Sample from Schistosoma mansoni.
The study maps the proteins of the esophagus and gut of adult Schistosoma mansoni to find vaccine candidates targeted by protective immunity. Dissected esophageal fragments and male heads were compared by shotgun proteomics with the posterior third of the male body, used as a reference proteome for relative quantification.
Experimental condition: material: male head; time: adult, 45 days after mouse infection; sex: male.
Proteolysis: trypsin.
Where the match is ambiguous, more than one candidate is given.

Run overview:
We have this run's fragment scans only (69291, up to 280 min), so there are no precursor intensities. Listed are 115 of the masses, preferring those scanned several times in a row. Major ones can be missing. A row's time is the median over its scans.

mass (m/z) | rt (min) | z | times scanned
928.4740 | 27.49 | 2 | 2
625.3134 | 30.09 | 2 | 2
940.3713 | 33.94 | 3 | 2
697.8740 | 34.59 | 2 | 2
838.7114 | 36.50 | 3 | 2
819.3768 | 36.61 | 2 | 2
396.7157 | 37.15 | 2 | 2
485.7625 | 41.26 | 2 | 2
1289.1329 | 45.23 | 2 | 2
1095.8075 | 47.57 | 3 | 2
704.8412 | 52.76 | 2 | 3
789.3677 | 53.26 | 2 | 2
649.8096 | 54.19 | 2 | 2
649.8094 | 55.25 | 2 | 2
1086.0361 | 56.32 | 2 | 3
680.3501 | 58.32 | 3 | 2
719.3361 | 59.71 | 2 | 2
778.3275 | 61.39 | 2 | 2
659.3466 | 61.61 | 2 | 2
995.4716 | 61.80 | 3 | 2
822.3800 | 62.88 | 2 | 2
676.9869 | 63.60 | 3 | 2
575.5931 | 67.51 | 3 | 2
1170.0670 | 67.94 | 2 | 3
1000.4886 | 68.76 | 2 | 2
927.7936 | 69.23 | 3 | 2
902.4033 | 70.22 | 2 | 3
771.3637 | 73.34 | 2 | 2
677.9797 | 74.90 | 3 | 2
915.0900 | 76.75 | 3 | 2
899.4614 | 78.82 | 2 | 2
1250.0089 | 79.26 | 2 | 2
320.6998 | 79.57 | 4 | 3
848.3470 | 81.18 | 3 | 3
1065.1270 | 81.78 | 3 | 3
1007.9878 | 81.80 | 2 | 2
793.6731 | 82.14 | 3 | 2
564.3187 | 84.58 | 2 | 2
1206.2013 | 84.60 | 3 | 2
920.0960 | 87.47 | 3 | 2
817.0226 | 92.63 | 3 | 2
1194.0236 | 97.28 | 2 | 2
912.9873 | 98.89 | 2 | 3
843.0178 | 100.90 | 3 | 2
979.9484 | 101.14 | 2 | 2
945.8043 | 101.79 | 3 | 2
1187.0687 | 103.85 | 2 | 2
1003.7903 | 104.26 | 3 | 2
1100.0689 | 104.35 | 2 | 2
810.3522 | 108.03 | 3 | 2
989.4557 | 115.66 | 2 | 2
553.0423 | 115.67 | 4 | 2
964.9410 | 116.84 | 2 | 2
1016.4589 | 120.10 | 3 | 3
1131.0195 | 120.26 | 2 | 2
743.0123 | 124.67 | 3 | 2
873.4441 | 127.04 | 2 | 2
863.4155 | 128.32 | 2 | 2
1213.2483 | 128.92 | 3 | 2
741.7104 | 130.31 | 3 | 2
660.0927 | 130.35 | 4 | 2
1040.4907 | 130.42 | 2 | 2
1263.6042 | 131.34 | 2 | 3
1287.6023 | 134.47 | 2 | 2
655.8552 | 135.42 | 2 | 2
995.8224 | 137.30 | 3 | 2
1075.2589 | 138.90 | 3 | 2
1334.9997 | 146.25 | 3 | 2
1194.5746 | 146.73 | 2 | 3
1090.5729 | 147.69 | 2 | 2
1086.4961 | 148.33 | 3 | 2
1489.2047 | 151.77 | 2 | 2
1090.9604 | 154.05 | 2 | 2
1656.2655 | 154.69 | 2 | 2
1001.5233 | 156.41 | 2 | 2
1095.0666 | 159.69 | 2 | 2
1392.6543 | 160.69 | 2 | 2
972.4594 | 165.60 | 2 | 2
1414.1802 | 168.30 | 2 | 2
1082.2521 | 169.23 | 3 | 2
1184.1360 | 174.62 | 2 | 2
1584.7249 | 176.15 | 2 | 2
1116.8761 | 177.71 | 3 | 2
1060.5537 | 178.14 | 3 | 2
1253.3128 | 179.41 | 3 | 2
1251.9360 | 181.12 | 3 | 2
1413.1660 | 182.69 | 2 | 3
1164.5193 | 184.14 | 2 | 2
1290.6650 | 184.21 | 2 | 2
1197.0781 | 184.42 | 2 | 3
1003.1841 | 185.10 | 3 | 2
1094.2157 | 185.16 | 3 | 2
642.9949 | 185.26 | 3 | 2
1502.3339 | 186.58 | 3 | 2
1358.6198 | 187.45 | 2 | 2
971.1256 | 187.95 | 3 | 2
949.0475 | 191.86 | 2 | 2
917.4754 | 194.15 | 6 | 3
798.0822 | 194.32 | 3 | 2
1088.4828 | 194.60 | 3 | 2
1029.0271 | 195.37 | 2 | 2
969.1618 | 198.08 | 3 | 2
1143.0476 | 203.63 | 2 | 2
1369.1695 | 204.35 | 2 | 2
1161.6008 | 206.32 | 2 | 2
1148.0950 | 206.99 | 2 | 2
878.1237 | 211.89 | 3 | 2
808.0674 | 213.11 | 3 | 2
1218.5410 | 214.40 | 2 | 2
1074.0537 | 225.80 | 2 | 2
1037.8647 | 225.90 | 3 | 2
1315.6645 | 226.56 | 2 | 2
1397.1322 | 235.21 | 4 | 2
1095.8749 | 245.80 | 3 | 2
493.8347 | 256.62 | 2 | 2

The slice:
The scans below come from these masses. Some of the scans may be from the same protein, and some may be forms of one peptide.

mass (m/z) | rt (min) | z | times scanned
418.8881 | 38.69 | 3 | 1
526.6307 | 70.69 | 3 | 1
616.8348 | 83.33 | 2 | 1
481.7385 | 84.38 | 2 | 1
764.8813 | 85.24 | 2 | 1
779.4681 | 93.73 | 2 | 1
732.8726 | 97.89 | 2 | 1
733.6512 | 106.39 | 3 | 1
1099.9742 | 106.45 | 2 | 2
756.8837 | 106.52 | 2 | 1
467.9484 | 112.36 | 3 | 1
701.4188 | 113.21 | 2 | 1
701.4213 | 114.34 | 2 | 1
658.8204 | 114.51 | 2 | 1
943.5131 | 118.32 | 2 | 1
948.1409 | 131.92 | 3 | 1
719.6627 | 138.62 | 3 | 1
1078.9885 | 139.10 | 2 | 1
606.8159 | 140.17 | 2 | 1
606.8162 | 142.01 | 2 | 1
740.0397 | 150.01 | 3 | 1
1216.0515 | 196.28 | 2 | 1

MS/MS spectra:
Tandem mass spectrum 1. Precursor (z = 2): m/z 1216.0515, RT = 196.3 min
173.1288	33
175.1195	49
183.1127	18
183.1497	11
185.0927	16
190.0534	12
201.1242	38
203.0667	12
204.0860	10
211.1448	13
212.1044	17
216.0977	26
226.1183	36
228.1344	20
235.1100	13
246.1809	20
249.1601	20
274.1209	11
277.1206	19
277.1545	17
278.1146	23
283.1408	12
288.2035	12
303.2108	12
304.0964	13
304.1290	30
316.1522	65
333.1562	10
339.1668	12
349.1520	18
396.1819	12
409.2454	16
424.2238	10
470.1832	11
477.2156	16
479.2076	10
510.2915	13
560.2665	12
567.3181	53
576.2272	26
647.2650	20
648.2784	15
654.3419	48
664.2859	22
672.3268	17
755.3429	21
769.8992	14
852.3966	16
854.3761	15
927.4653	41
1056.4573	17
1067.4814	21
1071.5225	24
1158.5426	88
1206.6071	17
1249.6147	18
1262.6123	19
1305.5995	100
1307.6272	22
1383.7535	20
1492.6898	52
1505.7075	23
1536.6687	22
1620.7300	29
Top hit: SDLYNAFEWFSGSC[Carbamidomethyl]LSGTYVK
Probability correct: 0.99
Close rivals: -
Fragment annotation:
246.1809 y2
409.2454 y3
510.2915 y4
567.3181 y5
654.3419 y6
927.4653 y8
1071.5225 y10
1158.5426 y11
1305.5995 y12
1620.7300 y14
203.0667 b2
316.1522 b3
479.2076 b4
664.2859 b6
576.2272 b5-17
647.2650 b6-17
333.1562 NAF internal
349.1520 YNA internal

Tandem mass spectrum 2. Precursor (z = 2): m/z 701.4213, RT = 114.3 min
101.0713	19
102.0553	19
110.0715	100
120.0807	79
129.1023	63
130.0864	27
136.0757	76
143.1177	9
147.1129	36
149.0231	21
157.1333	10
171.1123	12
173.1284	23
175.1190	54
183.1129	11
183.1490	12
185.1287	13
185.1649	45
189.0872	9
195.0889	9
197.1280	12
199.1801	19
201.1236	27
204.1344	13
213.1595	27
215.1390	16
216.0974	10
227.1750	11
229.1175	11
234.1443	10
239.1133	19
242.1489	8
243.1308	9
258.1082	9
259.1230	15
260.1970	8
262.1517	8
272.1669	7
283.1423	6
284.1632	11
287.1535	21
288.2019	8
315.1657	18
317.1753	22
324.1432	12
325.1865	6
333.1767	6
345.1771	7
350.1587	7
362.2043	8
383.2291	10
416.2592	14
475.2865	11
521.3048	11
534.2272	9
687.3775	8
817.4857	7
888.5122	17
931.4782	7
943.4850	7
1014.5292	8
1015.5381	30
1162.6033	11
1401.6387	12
Top hit: VITSIAAASLLQSK
Probability correct: 0.99
Close rivals: -
Fragment annotation:
147.1129 y1
234.1443 y2
362.2043 y3
475.2865 y4
817.4857 y8
888.5122 y9
213.1595 b2
129.1023 y1-18
130.0864 y1-17
345.1771 y3-17
383.2291 b4-18
185.1649 a2
101.0713 imm. Q

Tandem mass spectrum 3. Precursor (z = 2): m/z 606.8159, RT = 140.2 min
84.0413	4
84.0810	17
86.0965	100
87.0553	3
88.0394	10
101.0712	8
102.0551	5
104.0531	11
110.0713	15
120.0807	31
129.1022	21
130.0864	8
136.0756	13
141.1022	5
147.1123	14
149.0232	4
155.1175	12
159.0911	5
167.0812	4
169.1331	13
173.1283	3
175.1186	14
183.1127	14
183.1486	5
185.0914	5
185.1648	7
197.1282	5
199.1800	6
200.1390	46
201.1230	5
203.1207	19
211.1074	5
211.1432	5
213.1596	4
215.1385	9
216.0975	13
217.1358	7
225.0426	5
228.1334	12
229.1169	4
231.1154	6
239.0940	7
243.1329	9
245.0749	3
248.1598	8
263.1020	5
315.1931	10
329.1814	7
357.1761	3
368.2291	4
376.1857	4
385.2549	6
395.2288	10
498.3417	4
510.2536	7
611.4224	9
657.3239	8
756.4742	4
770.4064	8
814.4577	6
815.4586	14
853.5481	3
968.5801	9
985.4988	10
Top hit: NLSQLFDFTK
Probability correct: 0.99
Close rivals: -
Fragment annotation:
147.1123 y1
248.1598 y2
395.2288 y3
510.2536 y4
657.3239 y5
770.4064 y6
985.4988 y8
228.1334 b2
129.1022 y1-18
130.0864 y1-17
211.1074 b2-17
87.0553 a1
200.1390 a2
173.1283 LS-28 internal
183.1127 LS-18 internal
201.1230 LS internal
216.0975 SQ internal
263.1020 FD internal
329.1814 LSQ internal
376.1857 LFD internal
84.0810 imm. K-17
86.0965 imm. L/I
88.0394 imm. D
101.0712 imm. Q
120.0807 imm. F
Probable second peptide in the scan: LMDEIIIPLR/2 at m/z 606.86, with y1 175.1186, y3 385.2549, y4 498.3417, y5 611.4224, y7 853.5481, y8 968.5801

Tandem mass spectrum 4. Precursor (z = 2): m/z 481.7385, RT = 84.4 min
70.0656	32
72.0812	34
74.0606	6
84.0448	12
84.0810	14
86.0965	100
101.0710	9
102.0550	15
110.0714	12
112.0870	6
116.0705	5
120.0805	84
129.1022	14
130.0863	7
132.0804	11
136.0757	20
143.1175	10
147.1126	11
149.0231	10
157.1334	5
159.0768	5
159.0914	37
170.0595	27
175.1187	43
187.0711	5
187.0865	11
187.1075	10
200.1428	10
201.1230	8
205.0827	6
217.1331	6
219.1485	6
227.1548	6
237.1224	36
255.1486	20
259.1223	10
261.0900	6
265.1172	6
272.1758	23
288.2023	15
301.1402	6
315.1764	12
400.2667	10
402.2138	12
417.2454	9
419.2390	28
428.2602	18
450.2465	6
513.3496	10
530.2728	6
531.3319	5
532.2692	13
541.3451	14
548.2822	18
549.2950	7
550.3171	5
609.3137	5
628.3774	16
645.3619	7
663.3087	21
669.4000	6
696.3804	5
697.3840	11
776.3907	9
Top hit: WIDEPFR
Probability correct: 0.99
Close rivals: -
Fragment annotation:
175.1187 y1
419.2390 y3
548.2822 y4
663.3087 y5
776.3907 y6
402.2138 y3-17
530.2728 y4-18
272.1758 a2
70.0656 imm. P
84.0448 imm. E-18
86.0965 imm. L/I
102.0550 imm. E
112.0870 imm. R-17
120.0805 imm. F
159.0914 imm. W
Probable second peptide in the scan: RATVLAGELDELR/3 at m/z 481.60, with y2 288.2023, y3 417.2454, b4 428.2602, y4 532.2692, b5 541.3451, b7 669.4000

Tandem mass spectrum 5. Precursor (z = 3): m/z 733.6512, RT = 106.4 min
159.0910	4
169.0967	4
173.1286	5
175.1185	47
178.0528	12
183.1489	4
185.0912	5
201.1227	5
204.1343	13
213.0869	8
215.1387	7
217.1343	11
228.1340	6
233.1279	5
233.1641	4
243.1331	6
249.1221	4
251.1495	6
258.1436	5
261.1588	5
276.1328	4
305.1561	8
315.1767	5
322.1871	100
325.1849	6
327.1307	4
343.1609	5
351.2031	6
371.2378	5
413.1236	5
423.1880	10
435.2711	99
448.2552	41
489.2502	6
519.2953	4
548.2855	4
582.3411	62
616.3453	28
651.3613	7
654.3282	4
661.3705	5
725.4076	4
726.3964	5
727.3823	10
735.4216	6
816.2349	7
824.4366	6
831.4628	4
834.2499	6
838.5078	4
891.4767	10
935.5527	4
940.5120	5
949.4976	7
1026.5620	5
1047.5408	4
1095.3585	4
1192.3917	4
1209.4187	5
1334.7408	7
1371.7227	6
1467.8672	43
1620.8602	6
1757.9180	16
Top hit: C[Carbamidomethyl]DHSSC[Carbamidomethyl]SFNNVFQPAPFGK
Probability correct: 0.99
Close rivals: -
Fragment annotation:
204.1343 y2
351.2031 y3
448.2552 y4
519.2953 y5
616.3453 y6
891.4767 y8
413.1236 b3
834.2499 b7
1095.3585 b9
727.3823 y7-17
816.2349 b7-18

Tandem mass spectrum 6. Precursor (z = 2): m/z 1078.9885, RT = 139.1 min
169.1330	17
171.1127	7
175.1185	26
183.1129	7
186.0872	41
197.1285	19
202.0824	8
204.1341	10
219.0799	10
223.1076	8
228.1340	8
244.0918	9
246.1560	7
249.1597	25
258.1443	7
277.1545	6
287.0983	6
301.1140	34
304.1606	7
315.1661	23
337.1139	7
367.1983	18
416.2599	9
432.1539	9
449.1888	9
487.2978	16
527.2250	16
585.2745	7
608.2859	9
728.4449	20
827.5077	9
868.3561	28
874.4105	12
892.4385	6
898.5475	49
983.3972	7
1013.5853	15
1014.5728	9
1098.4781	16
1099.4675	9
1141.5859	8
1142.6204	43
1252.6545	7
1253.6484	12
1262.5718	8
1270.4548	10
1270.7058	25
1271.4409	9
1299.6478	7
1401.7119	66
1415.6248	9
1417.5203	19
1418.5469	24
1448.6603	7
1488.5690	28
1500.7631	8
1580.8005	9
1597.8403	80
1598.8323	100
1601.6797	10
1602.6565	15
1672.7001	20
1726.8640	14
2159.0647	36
Top hit: AVSNLALAFGDDDMESGAMSR
Probability correct: 0.90
Close rivals: -
Fragment annotation:
175.1185 y1
608.2859 y6
868.3561 y8
983.3972 y9
1270.4548 y12
1417.5203 y13
1488.5690 y14
1601.6797 y15
1672.7001 y16
171.1127 b2
258.1443 b3

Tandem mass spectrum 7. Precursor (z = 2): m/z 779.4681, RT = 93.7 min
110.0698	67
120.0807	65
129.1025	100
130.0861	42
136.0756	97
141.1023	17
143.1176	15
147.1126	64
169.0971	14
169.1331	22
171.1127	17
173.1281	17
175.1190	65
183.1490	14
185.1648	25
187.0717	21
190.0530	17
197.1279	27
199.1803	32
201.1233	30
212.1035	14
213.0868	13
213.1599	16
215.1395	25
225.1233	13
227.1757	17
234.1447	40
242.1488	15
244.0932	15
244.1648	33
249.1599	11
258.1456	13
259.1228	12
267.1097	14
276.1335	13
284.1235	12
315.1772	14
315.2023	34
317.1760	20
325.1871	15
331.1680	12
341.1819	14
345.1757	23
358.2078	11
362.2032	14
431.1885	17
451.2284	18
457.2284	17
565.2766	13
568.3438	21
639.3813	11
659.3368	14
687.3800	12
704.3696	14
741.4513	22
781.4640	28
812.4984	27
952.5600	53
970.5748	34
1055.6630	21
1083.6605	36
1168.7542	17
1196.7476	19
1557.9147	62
Compared with scan 2, the neutral mass is about 156.09 Da heavier. Recurring here: that scan's y1, y2 and y3.
Top hit: RVITSIAAASLLQSK
Probability correct: 0.99
Close rivals: -
Fragment annotation:
147.1126 y1
234.1447 y2
362.2032 y3
741.4513 b7
812.4984 b8
970.5748 b10
1083.6605 b11
1196.7476 b12
129.1025 y1-18
130.0861 y1-17
345.1757 y3-17
952.5600 b10-18
1055.6630 a11

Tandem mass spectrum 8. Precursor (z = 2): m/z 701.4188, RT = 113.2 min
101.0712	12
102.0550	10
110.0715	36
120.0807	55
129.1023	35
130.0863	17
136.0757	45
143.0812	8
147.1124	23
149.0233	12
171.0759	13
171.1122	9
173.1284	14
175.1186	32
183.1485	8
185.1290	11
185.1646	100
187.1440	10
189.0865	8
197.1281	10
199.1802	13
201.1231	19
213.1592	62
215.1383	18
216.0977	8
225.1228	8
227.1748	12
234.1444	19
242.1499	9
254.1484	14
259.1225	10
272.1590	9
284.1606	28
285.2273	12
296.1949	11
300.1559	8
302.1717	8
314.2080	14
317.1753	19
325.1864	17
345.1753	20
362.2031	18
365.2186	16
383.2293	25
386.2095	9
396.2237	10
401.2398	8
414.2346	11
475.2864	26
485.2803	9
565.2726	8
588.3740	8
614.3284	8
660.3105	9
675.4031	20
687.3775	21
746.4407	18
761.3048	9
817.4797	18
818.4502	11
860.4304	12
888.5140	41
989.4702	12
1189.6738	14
Same precursor as scan 2. The peaks in common include that scan's b2, y1, y2, y3, y4, y8 and y9.
Top hit: VITSIAAASLLQSK
Probability correct: 0.99
Close rivals: -
Fragment annotation:
147.1124 y1
234.1444 y2
362.2031 y3
475.2864 y4
588.3740 y5
675.4031 y6
746.4407 y7
817.4797 y8
888.5140 y9
1189.6738 y12
213.1592 b2
314.2080 b3
401.2398 b4
129.1023 y1-18
130.0863 y1-17
345.1753 y3-17
296.1949 b3-18
383.2293 b4-18
185.1646 a2
143.0812 AA internal
171.0759 TS-18 internal
173.1284 SI-28 internal
185.1290 IA internal
187.1440 IT-28 internal
189.0865 TS internal
197.1281 IT-18 internal
199.1802 LL-28 internal
201.1231 SI internal
215.1383 IT internal
216.0977 QS internal
227.1748 LL internal
242.1499 LQ internal
254.1484 SIA-18 internal
272.1590 SIA internal
284.1606 ITS-18 internal
302.1717 ITS internal
101.0712 imm. Q

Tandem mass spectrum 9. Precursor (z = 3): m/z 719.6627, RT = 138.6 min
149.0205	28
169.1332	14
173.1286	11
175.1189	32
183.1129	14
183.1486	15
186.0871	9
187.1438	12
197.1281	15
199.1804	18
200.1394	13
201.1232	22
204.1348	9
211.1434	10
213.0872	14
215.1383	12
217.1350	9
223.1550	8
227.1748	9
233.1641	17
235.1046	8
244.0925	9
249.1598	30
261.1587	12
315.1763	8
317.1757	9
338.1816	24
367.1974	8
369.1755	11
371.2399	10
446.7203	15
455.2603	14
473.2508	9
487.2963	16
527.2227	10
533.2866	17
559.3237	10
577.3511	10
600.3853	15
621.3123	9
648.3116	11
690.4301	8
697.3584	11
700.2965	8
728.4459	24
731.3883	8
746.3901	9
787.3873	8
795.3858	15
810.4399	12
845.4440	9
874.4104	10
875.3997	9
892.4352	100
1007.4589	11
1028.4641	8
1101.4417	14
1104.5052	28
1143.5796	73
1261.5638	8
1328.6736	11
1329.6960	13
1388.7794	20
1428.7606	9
Top hit: LYGNDFSVYSHSFLC[Carbamidomethyl]YGK
Probability correct: 0.90
Close rivals: -
Fragment annotation:
204.1348 y2
367.1974 y3
527.2227 y4
787.3873 y6
874.4104 y7
1261.5638 y10
249.1598 a2

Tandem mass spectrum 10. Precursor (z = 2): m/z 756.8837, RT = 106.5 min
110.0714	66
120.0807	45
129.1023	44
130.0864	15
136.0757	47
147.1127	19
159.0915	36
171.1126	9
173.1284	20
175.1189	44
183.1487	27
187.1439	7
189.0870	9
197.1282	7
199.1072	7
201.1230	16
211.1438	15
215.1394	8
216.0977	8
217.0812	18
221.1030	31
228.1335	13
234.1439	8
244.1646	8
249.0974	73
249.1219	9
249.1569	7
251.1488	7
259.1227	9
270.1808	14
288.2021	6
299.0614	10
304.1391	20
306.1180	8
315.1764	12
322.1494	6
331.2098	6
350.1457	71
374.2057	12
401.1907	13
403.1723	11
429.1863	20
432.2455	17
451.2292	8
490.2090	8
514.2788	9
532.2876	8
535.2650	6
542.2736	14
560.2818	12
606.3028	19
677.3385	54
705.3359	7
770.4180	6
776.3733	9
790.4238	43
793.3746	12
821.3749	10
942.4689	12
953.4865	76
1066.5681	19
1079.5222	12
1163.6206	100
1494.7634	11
Top hit: [Gln->pyro-Glu]-QHTPIYLAATAGMR
Probability correct: 0.99
Close rivals: -
Fragment annotation:
175.1189 y1
535.2650 y5
606.3028 y6
677.3385 y7
790.4238 y8
953.4865 y9
1066.5681 y10
1163.6206 y11
249.0974 b2
350.1457 b3
560.2818 b5
429.1863 b4-18
542.2736 b5-18
705.3359 b6-18
221.1030 a2
322.1494 a3
532.2876 a5
171.1126 TP-28 internal
183.1487 PI-28 internal
199.1072 TP internal
211.1438 PI internal
374.2057 PIY internal
110.0714 imm. H
136.0757 imm. Y

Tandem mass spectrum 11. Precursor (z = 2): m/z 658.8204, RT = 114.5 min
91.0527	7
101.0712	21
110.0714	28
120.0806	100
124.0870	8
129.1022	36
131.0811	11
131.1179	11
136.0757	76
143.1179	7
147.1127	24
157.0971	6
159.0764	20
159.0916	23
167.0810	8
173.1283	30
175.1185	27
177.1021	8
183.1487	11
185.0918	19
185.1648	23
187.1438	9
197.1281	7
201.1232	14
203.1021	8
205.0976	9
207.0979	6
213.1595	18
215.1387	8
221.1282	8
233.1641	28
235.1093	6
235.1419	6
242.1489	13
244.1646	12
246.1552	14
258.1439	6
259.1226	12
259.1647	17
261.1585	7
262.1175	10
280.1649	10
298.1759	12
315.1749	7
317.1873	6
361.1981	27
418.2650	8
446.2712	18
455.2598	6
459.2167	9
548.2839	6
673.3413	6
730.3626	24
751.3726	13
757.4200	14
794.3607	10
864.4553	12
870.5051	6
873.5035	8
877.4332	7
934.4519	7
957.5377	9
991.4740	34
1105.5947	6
Top hit: KESNHMRMQR
Probability correct: 0.20
Close rivals: SIQTYTFDWR (0.05)
More than one sequence is compatible with the scan.
Fragment annotation (top candidate):
175.1185 y1
258.1439 b2
459.2167 b4
317.1873 a3
101.0712 imm. Q
110.0714 imm. H

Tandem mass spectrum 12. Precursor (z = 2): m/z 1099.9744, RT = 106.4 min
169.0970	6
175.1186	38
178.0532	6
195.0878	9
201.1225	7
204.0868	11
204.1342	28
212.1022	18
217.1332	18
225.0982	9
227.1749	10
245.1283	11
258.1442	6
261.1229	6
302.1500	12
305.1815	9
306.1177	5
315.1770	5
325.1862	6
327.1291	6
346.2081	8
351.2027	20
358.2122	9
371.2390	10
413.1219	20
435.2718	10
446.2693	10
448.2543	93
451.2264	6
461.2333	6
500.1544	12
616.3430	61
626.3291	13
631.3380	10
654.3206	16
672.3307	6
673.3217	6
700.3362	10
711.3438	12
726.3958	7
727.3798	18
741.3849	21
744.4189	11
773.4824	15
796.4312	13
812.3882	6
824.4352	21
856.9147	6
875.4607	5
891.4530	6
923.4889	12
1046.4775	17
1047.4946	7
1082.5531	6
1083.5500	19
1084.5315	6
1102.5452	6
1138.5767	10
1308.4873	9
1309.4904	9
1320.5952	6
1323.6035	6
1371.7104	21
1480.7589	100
Same neutral mass as scan 5, at another charge and at about the same time. The peaks in common include scan 5's b3, y2, y3, y4 and y6.
Top hit: C[Carbamidomethyl]DHSSC[Carbamidomethyl]SFNNVFQPAPFGK
Probability correct: 0.90
Close rivals: -
Fragment annotation:
204.1342 y2
351.2027 y3
448.2543 y4
616.3430 y6
413.1219 b3
500.1544 b4
727.3798 y7-17
302.1500 PFG internal

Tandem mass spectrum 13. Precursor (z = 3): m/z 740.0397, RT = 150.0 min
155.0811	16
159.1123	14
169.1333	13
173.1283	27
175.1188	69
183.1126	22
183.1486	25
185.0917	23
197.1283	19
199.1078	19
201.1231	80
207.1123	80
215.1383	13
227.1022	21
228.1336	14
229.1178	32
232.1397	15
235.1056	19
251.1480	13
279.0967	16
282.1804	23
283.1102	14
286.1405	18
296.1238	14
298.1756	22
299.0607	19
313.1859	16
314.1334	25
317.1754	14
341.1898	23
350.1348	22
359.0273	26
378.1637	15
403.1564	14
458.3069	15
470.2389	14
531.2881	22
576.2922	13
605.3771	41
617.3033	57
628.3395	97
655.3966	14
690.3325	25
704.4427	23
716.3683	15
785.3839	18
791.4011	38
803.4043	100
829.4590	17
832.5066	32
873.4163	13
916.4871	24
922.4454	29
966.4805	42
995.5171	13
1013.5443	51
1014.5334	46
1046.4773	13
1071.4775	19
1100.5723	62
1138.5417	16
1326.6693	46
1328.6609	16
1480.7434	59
Top hit: ISVYDLNSPESPISVFEGHK
Probability correct: 0.99
Close rivals: -
Fragment annotation:
341.1898 y3
470.2389 y4
617.3033 y5
716.3683 y6
803.4043 y7
916.4871 y8
1013.5443 y9
1100.5723 y10
1326.6693 y12
201.1231 b2
183.1126 b2-18
282.1804 b3-18
173.1283 a2
296.1238 SPE-18 internal
298.1756 SPI internal
314.1334 SPE internal
378.1637 VYD internal

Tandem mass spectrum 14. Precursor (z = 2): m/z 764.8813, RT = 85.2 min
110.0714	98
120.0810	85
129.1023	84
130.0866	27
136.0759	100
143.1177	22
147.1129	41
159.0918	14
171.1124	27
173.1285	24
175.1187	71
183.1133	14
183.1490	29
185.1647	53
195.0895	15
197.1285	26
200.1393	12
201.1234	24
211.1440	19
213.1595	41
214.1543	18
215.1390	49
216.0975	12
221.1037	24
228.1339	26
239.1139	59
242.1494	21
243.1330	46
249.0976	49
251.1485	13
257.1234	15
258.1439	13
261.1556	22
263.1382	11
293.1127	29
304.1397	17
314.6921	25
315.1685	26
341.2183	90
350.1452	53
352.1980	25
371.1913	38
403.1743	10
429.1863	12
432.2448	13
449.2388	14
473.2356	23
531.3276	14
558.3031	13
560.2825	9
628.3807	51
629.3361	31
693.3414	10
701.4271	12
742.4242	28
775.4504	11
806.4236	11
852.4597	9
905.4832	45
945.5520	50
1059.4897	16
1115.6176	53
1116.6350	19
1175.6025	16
Relative to scan 10, the neutral mass is about 16.00 Da heavier. The peaks in common include that scan's b2, b3, b5 and y1. Moved by the same mass: that scan's y8 to 806.4236.
Top hit: [Gln->pyro-Glu]-QHTPIYLAATAGM[Oxidation]R
Probability correct: 0.80
Close rivals: IEQVYEYESGLAK (0.05)
More than one sequence is compatible with the scan.
Fragment annotation (top candidate):
175.1187 y1
806.4236 y8
249.0976 b2
350.1452 b3
560.2825 b5
558.3031 y6-64
629.3361 y7-64
742.4242 y8-64
905.4832 y9-64
1115.6176 y11-64
429.1863 b4-18
221.1037 a2
315.1685 AATA internal
110.0714 imm. H
136.0759 imm. Y

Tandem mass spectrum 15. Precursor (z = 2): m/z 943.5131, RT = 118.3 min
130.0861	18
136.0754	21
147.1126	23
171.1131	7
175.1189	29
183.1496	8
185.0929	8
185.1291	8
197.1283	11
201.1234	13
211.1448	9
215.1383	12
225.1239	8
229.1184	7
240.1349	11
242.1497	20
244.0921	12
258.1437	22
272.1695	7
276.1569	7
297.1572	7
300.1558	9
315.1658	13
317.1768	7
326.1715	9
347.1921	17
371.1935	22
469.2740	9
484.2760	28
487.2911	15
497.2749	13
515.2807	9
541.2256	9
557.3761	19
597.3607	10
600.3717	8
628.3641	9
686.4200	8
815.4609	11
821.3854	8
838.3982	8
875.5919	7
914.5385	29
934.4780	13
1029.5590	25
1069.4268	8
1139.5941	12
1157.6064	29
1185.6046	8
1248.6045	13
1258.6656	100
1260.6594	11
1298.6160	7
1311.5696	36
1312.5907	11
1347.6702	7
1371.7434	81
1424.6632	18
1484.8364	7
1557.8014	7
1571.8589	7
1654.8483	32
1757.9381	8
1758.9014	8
Top hit: KADSIITQDVEEGILVR
Probability correct: 0.99
Close rivals: -
Fragment annotation:
175.1189 y1
557.3761 y5
686.4200 y6
815.4609 y7
914.5385 y8
1029.5590 y9
1157.6064 y10
1258.6656 y11
1371.7434 y12
1484.8364 y13
1571.8589 y14
1757.9381 y16
315.1658 b3
515.2807 b5
628.3641 b6
1139.5941 y10-18
297.1572 b3-18
497.2749 b5-18
600.3717 a6
171.1131 GI internal
197.1283 IT-18 internal
201.1234 SI internal
215.1383 IT internal
229.1184 VE internal
244.0921 QD internal
300.1558 EGI internal

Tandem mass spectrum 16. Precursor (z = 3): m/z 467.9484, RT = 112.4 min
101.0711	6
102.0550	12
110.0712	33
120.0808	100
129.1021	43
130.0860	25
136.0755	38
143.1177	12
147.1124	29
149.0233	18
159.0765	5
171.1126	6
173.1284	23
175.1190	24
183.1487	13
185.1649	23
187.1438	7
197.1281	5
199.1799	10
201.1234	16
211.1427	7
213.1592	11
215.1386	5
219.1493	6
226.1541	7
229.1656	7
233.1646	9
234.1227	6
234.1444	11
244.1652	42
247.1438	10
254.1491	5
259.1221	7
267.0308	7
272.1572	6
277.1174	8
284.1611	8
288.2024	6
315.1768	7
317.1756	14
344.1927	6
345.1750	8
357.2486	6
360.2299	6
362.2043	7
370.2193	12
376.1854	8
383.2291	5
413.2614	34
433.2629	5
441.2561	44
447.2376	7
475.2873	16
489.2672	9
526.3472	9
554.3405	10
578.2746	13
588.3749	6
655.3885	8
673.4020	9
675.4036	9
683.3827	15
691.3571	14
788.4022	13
Same neutral mass as scan 8, at another charge. Recurring here: that scan's b2, y1, y2, y3, y4, y5 and y6.
Top hit: VITSIAAASLLQSK
Probability correct: 0.99
Close rivals: -
Fragment annotation:
147.1124 y1
234.1444 y2
362.2043 y3
475.2873 y4
588.3749 y5
675.4036 y6
213.1592 b2
129.1021 y1-18
130.0860 y1-17
344.1927 y3-18
345.1750 y3-17
383.2291 b4-18
185.1649 a2
101.0711 imm. Q
Probable second peptide in the scan: RVNAIEFVIIPK/3 at m/z 466.95, with y2 244.1652, y3 357.2486, b3 370.2193, b4 441.2561, b5 554.3405, b6 683.3827

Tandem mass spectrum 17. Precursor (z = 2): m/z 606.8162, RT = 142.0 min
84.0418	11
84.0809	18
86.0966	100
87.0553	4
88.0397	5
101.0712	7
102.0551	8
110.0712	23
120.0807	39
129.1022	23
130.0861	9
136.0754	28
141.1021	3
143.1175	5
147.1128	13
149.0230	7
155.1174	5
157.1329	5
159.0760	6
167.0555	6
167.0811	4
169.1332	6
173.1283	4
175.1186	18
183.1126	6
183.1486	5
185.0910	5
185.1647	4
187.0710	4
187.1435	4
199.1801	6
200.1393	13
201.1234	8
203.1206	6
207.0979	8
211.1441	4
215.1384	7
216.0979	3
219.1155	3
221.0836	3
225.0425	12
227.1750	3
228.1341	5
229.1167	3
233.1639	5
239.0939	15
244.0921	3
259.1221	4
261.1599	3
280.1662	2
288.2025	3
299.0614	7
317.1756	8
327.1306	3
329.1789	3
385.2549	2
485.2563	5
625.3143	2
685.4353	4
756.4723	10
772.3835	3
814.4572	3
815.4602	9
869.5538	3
Top hit: NLSQLFDFTK
Probability correct: 0.60
Close rivals: -
Fragment annotation:
147.1128 y1
228.1341 b2
129.1022 y1-18
130.0861 y1-17
87.0553 a1
200.1393 a2
84.0809 imm. K-17
86.0966 imm. L/I
88.0397 imm. D
101.0712 imm. Q
120.0807 imm. F

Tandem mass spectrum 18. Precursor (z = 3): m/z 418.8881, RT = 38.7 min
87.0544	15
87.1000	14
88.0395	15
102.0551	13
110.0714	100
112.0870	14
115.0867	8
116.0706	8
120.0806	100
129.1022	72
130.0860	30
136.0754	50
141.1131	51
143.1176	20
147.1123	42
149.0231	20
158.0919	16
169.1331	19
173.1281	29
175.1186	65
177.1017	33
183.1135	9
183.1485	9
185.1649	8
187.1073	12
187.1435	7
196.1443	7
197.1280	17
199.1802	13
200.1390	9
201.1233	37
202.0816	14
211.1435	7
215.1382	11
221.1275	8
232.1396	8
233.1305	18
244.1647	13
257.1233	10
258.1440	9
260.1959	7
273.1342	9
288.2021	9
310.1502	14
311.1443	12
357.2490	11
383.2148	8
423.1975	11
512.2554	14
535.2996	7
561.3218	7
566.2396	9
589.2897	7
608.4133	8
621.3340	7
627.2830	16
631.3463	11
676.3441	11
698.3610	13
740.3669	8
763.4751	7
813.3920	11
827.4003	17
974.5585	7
Top hit: LSNLSLDEHAR
Probability correct: 0.99
Close rivals: -
Fragment annotation:
175.1186 y1
383.2148 y3
512.2554 y4
627.2830 y5
740.3669 y6
827.4003 y7
201.1233 b2
158.0919 y1-17
183.1135 b2-18
173.1281 a2
87.0544 imm. N
88.0395 imm. D
102.0551 imm. E
110.0714 imm. H
112.0870 imm. R-17

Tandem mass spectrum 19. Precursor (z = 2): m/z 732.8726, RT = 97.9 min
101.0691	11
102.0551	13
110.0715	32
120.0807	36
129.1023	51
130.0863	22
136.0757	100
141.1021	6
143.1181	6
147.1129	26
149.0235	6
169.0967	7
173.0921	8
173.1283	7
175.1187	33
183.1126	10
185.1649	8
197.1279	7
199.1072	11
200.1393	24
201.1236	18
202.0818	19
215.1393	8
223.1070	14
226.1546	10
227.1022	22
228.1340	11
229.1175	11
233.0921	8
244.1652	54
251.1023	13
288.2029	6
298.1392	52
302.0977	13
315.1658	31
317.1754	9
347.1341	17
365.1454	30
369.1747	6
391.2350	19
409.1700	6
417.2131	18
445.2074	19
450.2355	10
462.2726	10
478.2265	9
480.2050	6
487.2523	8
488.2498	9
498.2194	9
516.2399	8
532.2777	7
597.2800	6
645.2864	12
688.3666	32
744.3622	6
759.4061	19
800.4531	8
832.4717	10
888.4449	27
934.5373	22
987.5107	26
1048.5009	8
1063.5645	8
Top hit: YSNLVEAPEAFPK
Probability correct: 0.99
Close rivals: -
Fragment annotation:
147.1129 y1
244.1652 y2
391.2350 y3
462.2726 y4
688.3666 y6
759.4061 y7
888.4449 y8
987.5107 y9
251.1023 b2
365.1454 b3
478.2265 b4
129.1023 y1-18
130.0863 y1-17
226.1546 y2-18
233.0921 b2-18
347.1341 b3-18
223.1070 a2
450.2355 a4
141.1021 AP-28 internal
169.0967 AP internal
199.1072 PE-28 internal
200.1393 NL-28 internal
201.1236 VE-28 internal
202.0818 SN internal
227.1022 PE internal
228.1340 NL internal
229.1175 VE internal
298.1392 EAP internal
315.1658 SNL internal
369.1747 APEA internal
445.2074 PEAF internal
102.0551 imm. E
120.0807 imm. F
136.0757 imm. Y

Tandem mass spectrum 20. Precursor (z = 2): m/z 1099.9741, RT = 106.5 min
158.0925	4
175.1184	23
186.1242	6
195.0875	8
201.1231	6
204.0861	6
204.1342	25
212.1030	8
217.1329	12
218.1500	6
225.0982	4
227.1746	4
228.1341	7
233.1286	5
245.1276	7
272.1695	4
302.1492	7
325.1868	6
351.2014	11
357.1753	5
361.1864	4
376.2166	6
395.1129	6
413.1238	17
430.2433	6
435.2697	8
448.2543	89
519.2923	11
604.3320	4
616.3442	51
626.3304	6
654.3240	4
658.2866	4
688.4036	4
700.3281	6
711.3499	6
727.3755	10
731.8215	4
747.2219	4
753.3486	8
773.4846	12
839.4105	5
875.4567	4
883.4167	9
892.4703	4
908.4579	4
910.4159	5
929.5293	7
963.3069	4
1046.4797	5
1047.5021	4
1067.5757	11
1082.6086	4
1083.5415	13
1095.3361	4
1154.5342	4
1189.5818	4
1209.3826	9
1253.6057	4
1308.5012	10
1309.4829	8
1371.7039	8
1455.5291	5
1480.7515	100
The same precursor as scan 12 and at about the same time. The peaks in common include scan 12's b3, y2, y3, y4 and y6.
Top hit: C[Carbamidomethyl]DHSSC[Carbamidomethyl]SFNNVFQPAPFGK
Probability correct: 0.99
Close rivals: -
Fragment annotation:
204.1342 y2
351.2014 y3
448.2543 y4
519.2923 y5
616.3442 y6
413.1238 b3
747.2219 b6
1455.5291 b12
186.1242 y2-18
430.2433 y4-18
727.3755 y7-17
395.1129 b3-18
963.3069 b8-18
302.1492 PFG internal
361.1864 NVF internal

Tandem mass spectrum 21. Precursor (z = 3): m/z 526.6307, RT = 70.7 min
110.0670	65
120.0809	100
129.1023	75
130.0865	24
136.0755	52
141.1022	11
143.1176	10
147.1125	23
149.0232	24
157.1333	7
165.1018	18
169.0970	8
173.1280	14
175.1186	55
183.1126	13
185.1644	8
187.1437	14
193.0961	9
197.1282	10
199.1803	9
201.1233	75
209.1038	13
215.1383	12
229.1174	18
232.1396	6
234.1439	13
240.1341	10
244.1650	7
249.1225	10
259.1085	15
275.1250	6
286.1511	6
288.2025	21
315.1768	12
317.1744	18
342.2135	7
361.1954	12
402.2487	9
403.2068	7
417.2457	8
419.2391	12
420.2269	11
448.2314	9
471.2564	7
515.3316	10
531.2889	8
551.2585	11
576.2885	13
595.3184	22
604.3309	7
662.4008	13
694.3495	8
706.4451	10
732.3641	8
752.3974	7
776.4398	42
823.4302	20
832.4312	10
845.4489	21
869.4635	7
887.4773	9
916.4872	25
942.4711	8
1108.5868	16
Top hit: DILKPAAAHQIWSK
Probability correct: 0.90
Close rivals: -
Fragment annotation:
147.1125 y1
234.1439 y2
420.2269 y3
869.4635 y7
1108.5868 y10
229.1174 b2
129.1023 y1-18
130.0865 y1-17
201.1233 a2

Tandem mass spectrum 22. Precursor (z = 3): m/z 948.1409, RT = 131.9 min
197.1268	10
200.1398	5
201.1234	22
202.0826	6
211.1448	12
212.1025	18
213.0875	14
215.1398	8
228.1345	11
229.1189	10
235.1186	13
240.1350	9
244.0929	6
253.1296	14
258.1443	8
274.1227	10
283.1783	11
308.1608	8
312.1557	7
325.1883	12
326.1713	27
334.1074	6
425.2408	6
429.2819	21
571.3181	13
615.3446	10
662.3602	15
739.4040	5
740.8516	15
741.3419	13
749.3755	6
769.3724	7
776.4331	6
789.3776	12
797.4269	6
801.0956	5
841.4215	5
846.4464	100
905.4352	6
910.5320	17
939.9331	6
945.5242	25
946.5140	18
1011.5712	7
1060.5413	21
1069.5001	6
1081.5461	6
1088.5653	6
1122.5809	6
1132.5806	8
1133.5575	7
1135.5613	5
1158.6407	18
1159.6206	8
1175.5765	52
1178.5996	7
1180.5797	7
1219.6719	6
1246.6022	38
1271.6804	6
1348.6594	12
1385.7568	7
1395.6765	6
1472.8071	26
Top hit: unknown

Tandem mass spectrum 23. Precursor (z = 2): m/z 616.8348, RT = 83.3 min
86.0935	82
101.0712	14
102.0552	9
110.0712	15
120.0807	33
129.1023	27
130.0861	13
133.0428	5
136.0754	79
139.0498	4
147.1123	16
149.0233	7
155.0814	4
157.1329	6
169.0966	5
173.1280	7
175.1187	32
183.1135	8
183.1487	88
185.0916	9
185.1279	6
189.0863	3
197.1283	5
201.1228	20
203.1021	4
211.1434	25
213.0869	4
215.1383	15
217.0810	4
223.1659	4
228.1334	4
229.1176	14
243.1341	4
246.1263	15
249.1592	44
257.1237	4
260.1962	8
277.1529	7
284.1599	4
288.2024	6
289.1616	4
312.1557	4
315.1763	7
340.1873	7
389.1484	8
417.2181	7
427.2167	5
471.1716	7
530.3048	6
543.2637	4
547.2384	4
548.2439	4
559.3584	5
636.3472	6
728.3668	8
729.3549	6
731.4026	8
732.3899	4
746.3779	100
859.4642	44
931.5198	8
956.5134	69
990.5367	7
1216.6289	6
Top hit: YLPIESLQNR
Probability correct: 0.90
Close rivals: -
Fragment annotation:
175.1187 y1
289.1616 y2
417.2181 y3
530.3048 y4
746.3779 y6
859.4642 y7
956.5134 y8
277.1529 b2
728.3668 y6-18
729.3549 y6-17
249.1592 a2
173.1280 SL-28 internal
183.1135 SL-18 internal
183.1487 LP-28 internal
189.0863 ES-28 internal
201.1228 SL internal
211.1434 LP internal
215.1383 IE-28 internal
217.0810 ES internal
243.1341 IE internal
340.1873 PIE internal
427.2167 PIES internal
101.0712 imm. Q
102.0552 imm. E
136.0754 imm. Y

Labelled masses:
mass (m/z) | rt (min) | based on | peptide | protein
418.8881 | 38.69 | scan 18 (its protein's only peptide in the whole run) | LSNLSLDEHAR | MRP-S28 domain-containing protein (A0A3Q0KHC9) (rests on one peptide)
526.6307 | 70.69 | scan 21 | DILKPAAAHQIWSK | Serine-threonine kinase receptor-associated protein (C4QMI1)
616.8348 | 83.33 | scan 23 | YLPIESLQNR | -
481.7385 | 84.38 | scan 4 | WIDEPFR | ATPDase1
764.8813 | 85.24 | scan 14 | [Gln->pyro-Glu]-QHTPIYLAATAGM[Oxidation]R (uncertain) | ATPDase1, if the peptide is right
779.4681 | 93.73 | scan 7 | RVITSIAAASLLQSK | ATPDase1
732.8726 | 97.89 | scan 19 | YSNLVEAPEAFPK | Serine-threonine kinase receptor-associated protein (C4QMI1)
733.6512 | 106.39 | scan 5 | C[Carbamidomethyl]DHSSC[Carbamidomethyl]SFNNVFQPAPFGK | ATPDase1
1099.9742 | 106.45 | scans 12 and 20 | C[Carbamidomethyl]DHSSC[Carbamidomethyl]SFNNVFQPAPFGK | ATPDase1
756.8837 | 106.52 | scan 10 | [Gln->pyro-Glu]-QHTPIYLAATAGMR | ATPDase1
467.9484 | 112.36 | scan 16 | VITSIAAASLLQSK | ATPDase1
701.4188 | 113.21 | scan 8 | VITSIAAASLLQSK | ATPDase1
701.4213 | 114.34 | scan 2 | VITSIAAASLLQSK | ATPDase1
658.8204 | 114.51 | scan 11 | KESNHMRMQR (only a guess) | -
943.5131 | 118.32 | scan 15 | KADSIITQDVEEGILVR | Basement membrane-specific heparan sulfate proteoglycan core protein (A0A5K4FGK9)
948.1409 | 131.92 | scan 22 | unknown | -
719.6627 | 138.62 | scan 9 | LYGNDFSVYSHSFLC[Carbamidomethyl]YGK | ATPDase1
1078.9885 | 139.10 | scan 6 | AVSNLALAFGDDDMESGAMSR | -
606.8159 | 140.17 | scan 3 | NLSQLFDFTK | ATPDase1
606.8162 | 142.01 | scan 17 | NLSQLFDFTK (uncertain) | ATPDase1, if the peptide is right
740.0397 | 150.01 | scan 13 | ISVYDLNSPESPISVFEGHK | Serine-threonine kinase receptor-associated protein (C4QMI1)
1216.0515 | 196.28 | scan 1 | SDLYNAFEWFSGSC[Carbamidomethyl]LSGTYVK | ATPDase1

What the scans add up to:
- Scans 1, 2, 3, 4, 5, 7, 8, 9, 10, 12, 16 and 20: 8 peptides of ATP-diphosphohydrolase 1 (ATPDase1, Q7YTA4). These scans cover residues 7-16, 91-97, 145-158, 262-279, 285-299, 311-331 and 370-388 of its 544 residues. Scans 14 and 17 may belong here too.
- Scans 13, 19 and 21: 3 peptides of Serine-threonine kinase receptor-associated protein (C4QMI1). These scans cover residues 128-147, 178-191 and 230-242 of its 366 residues.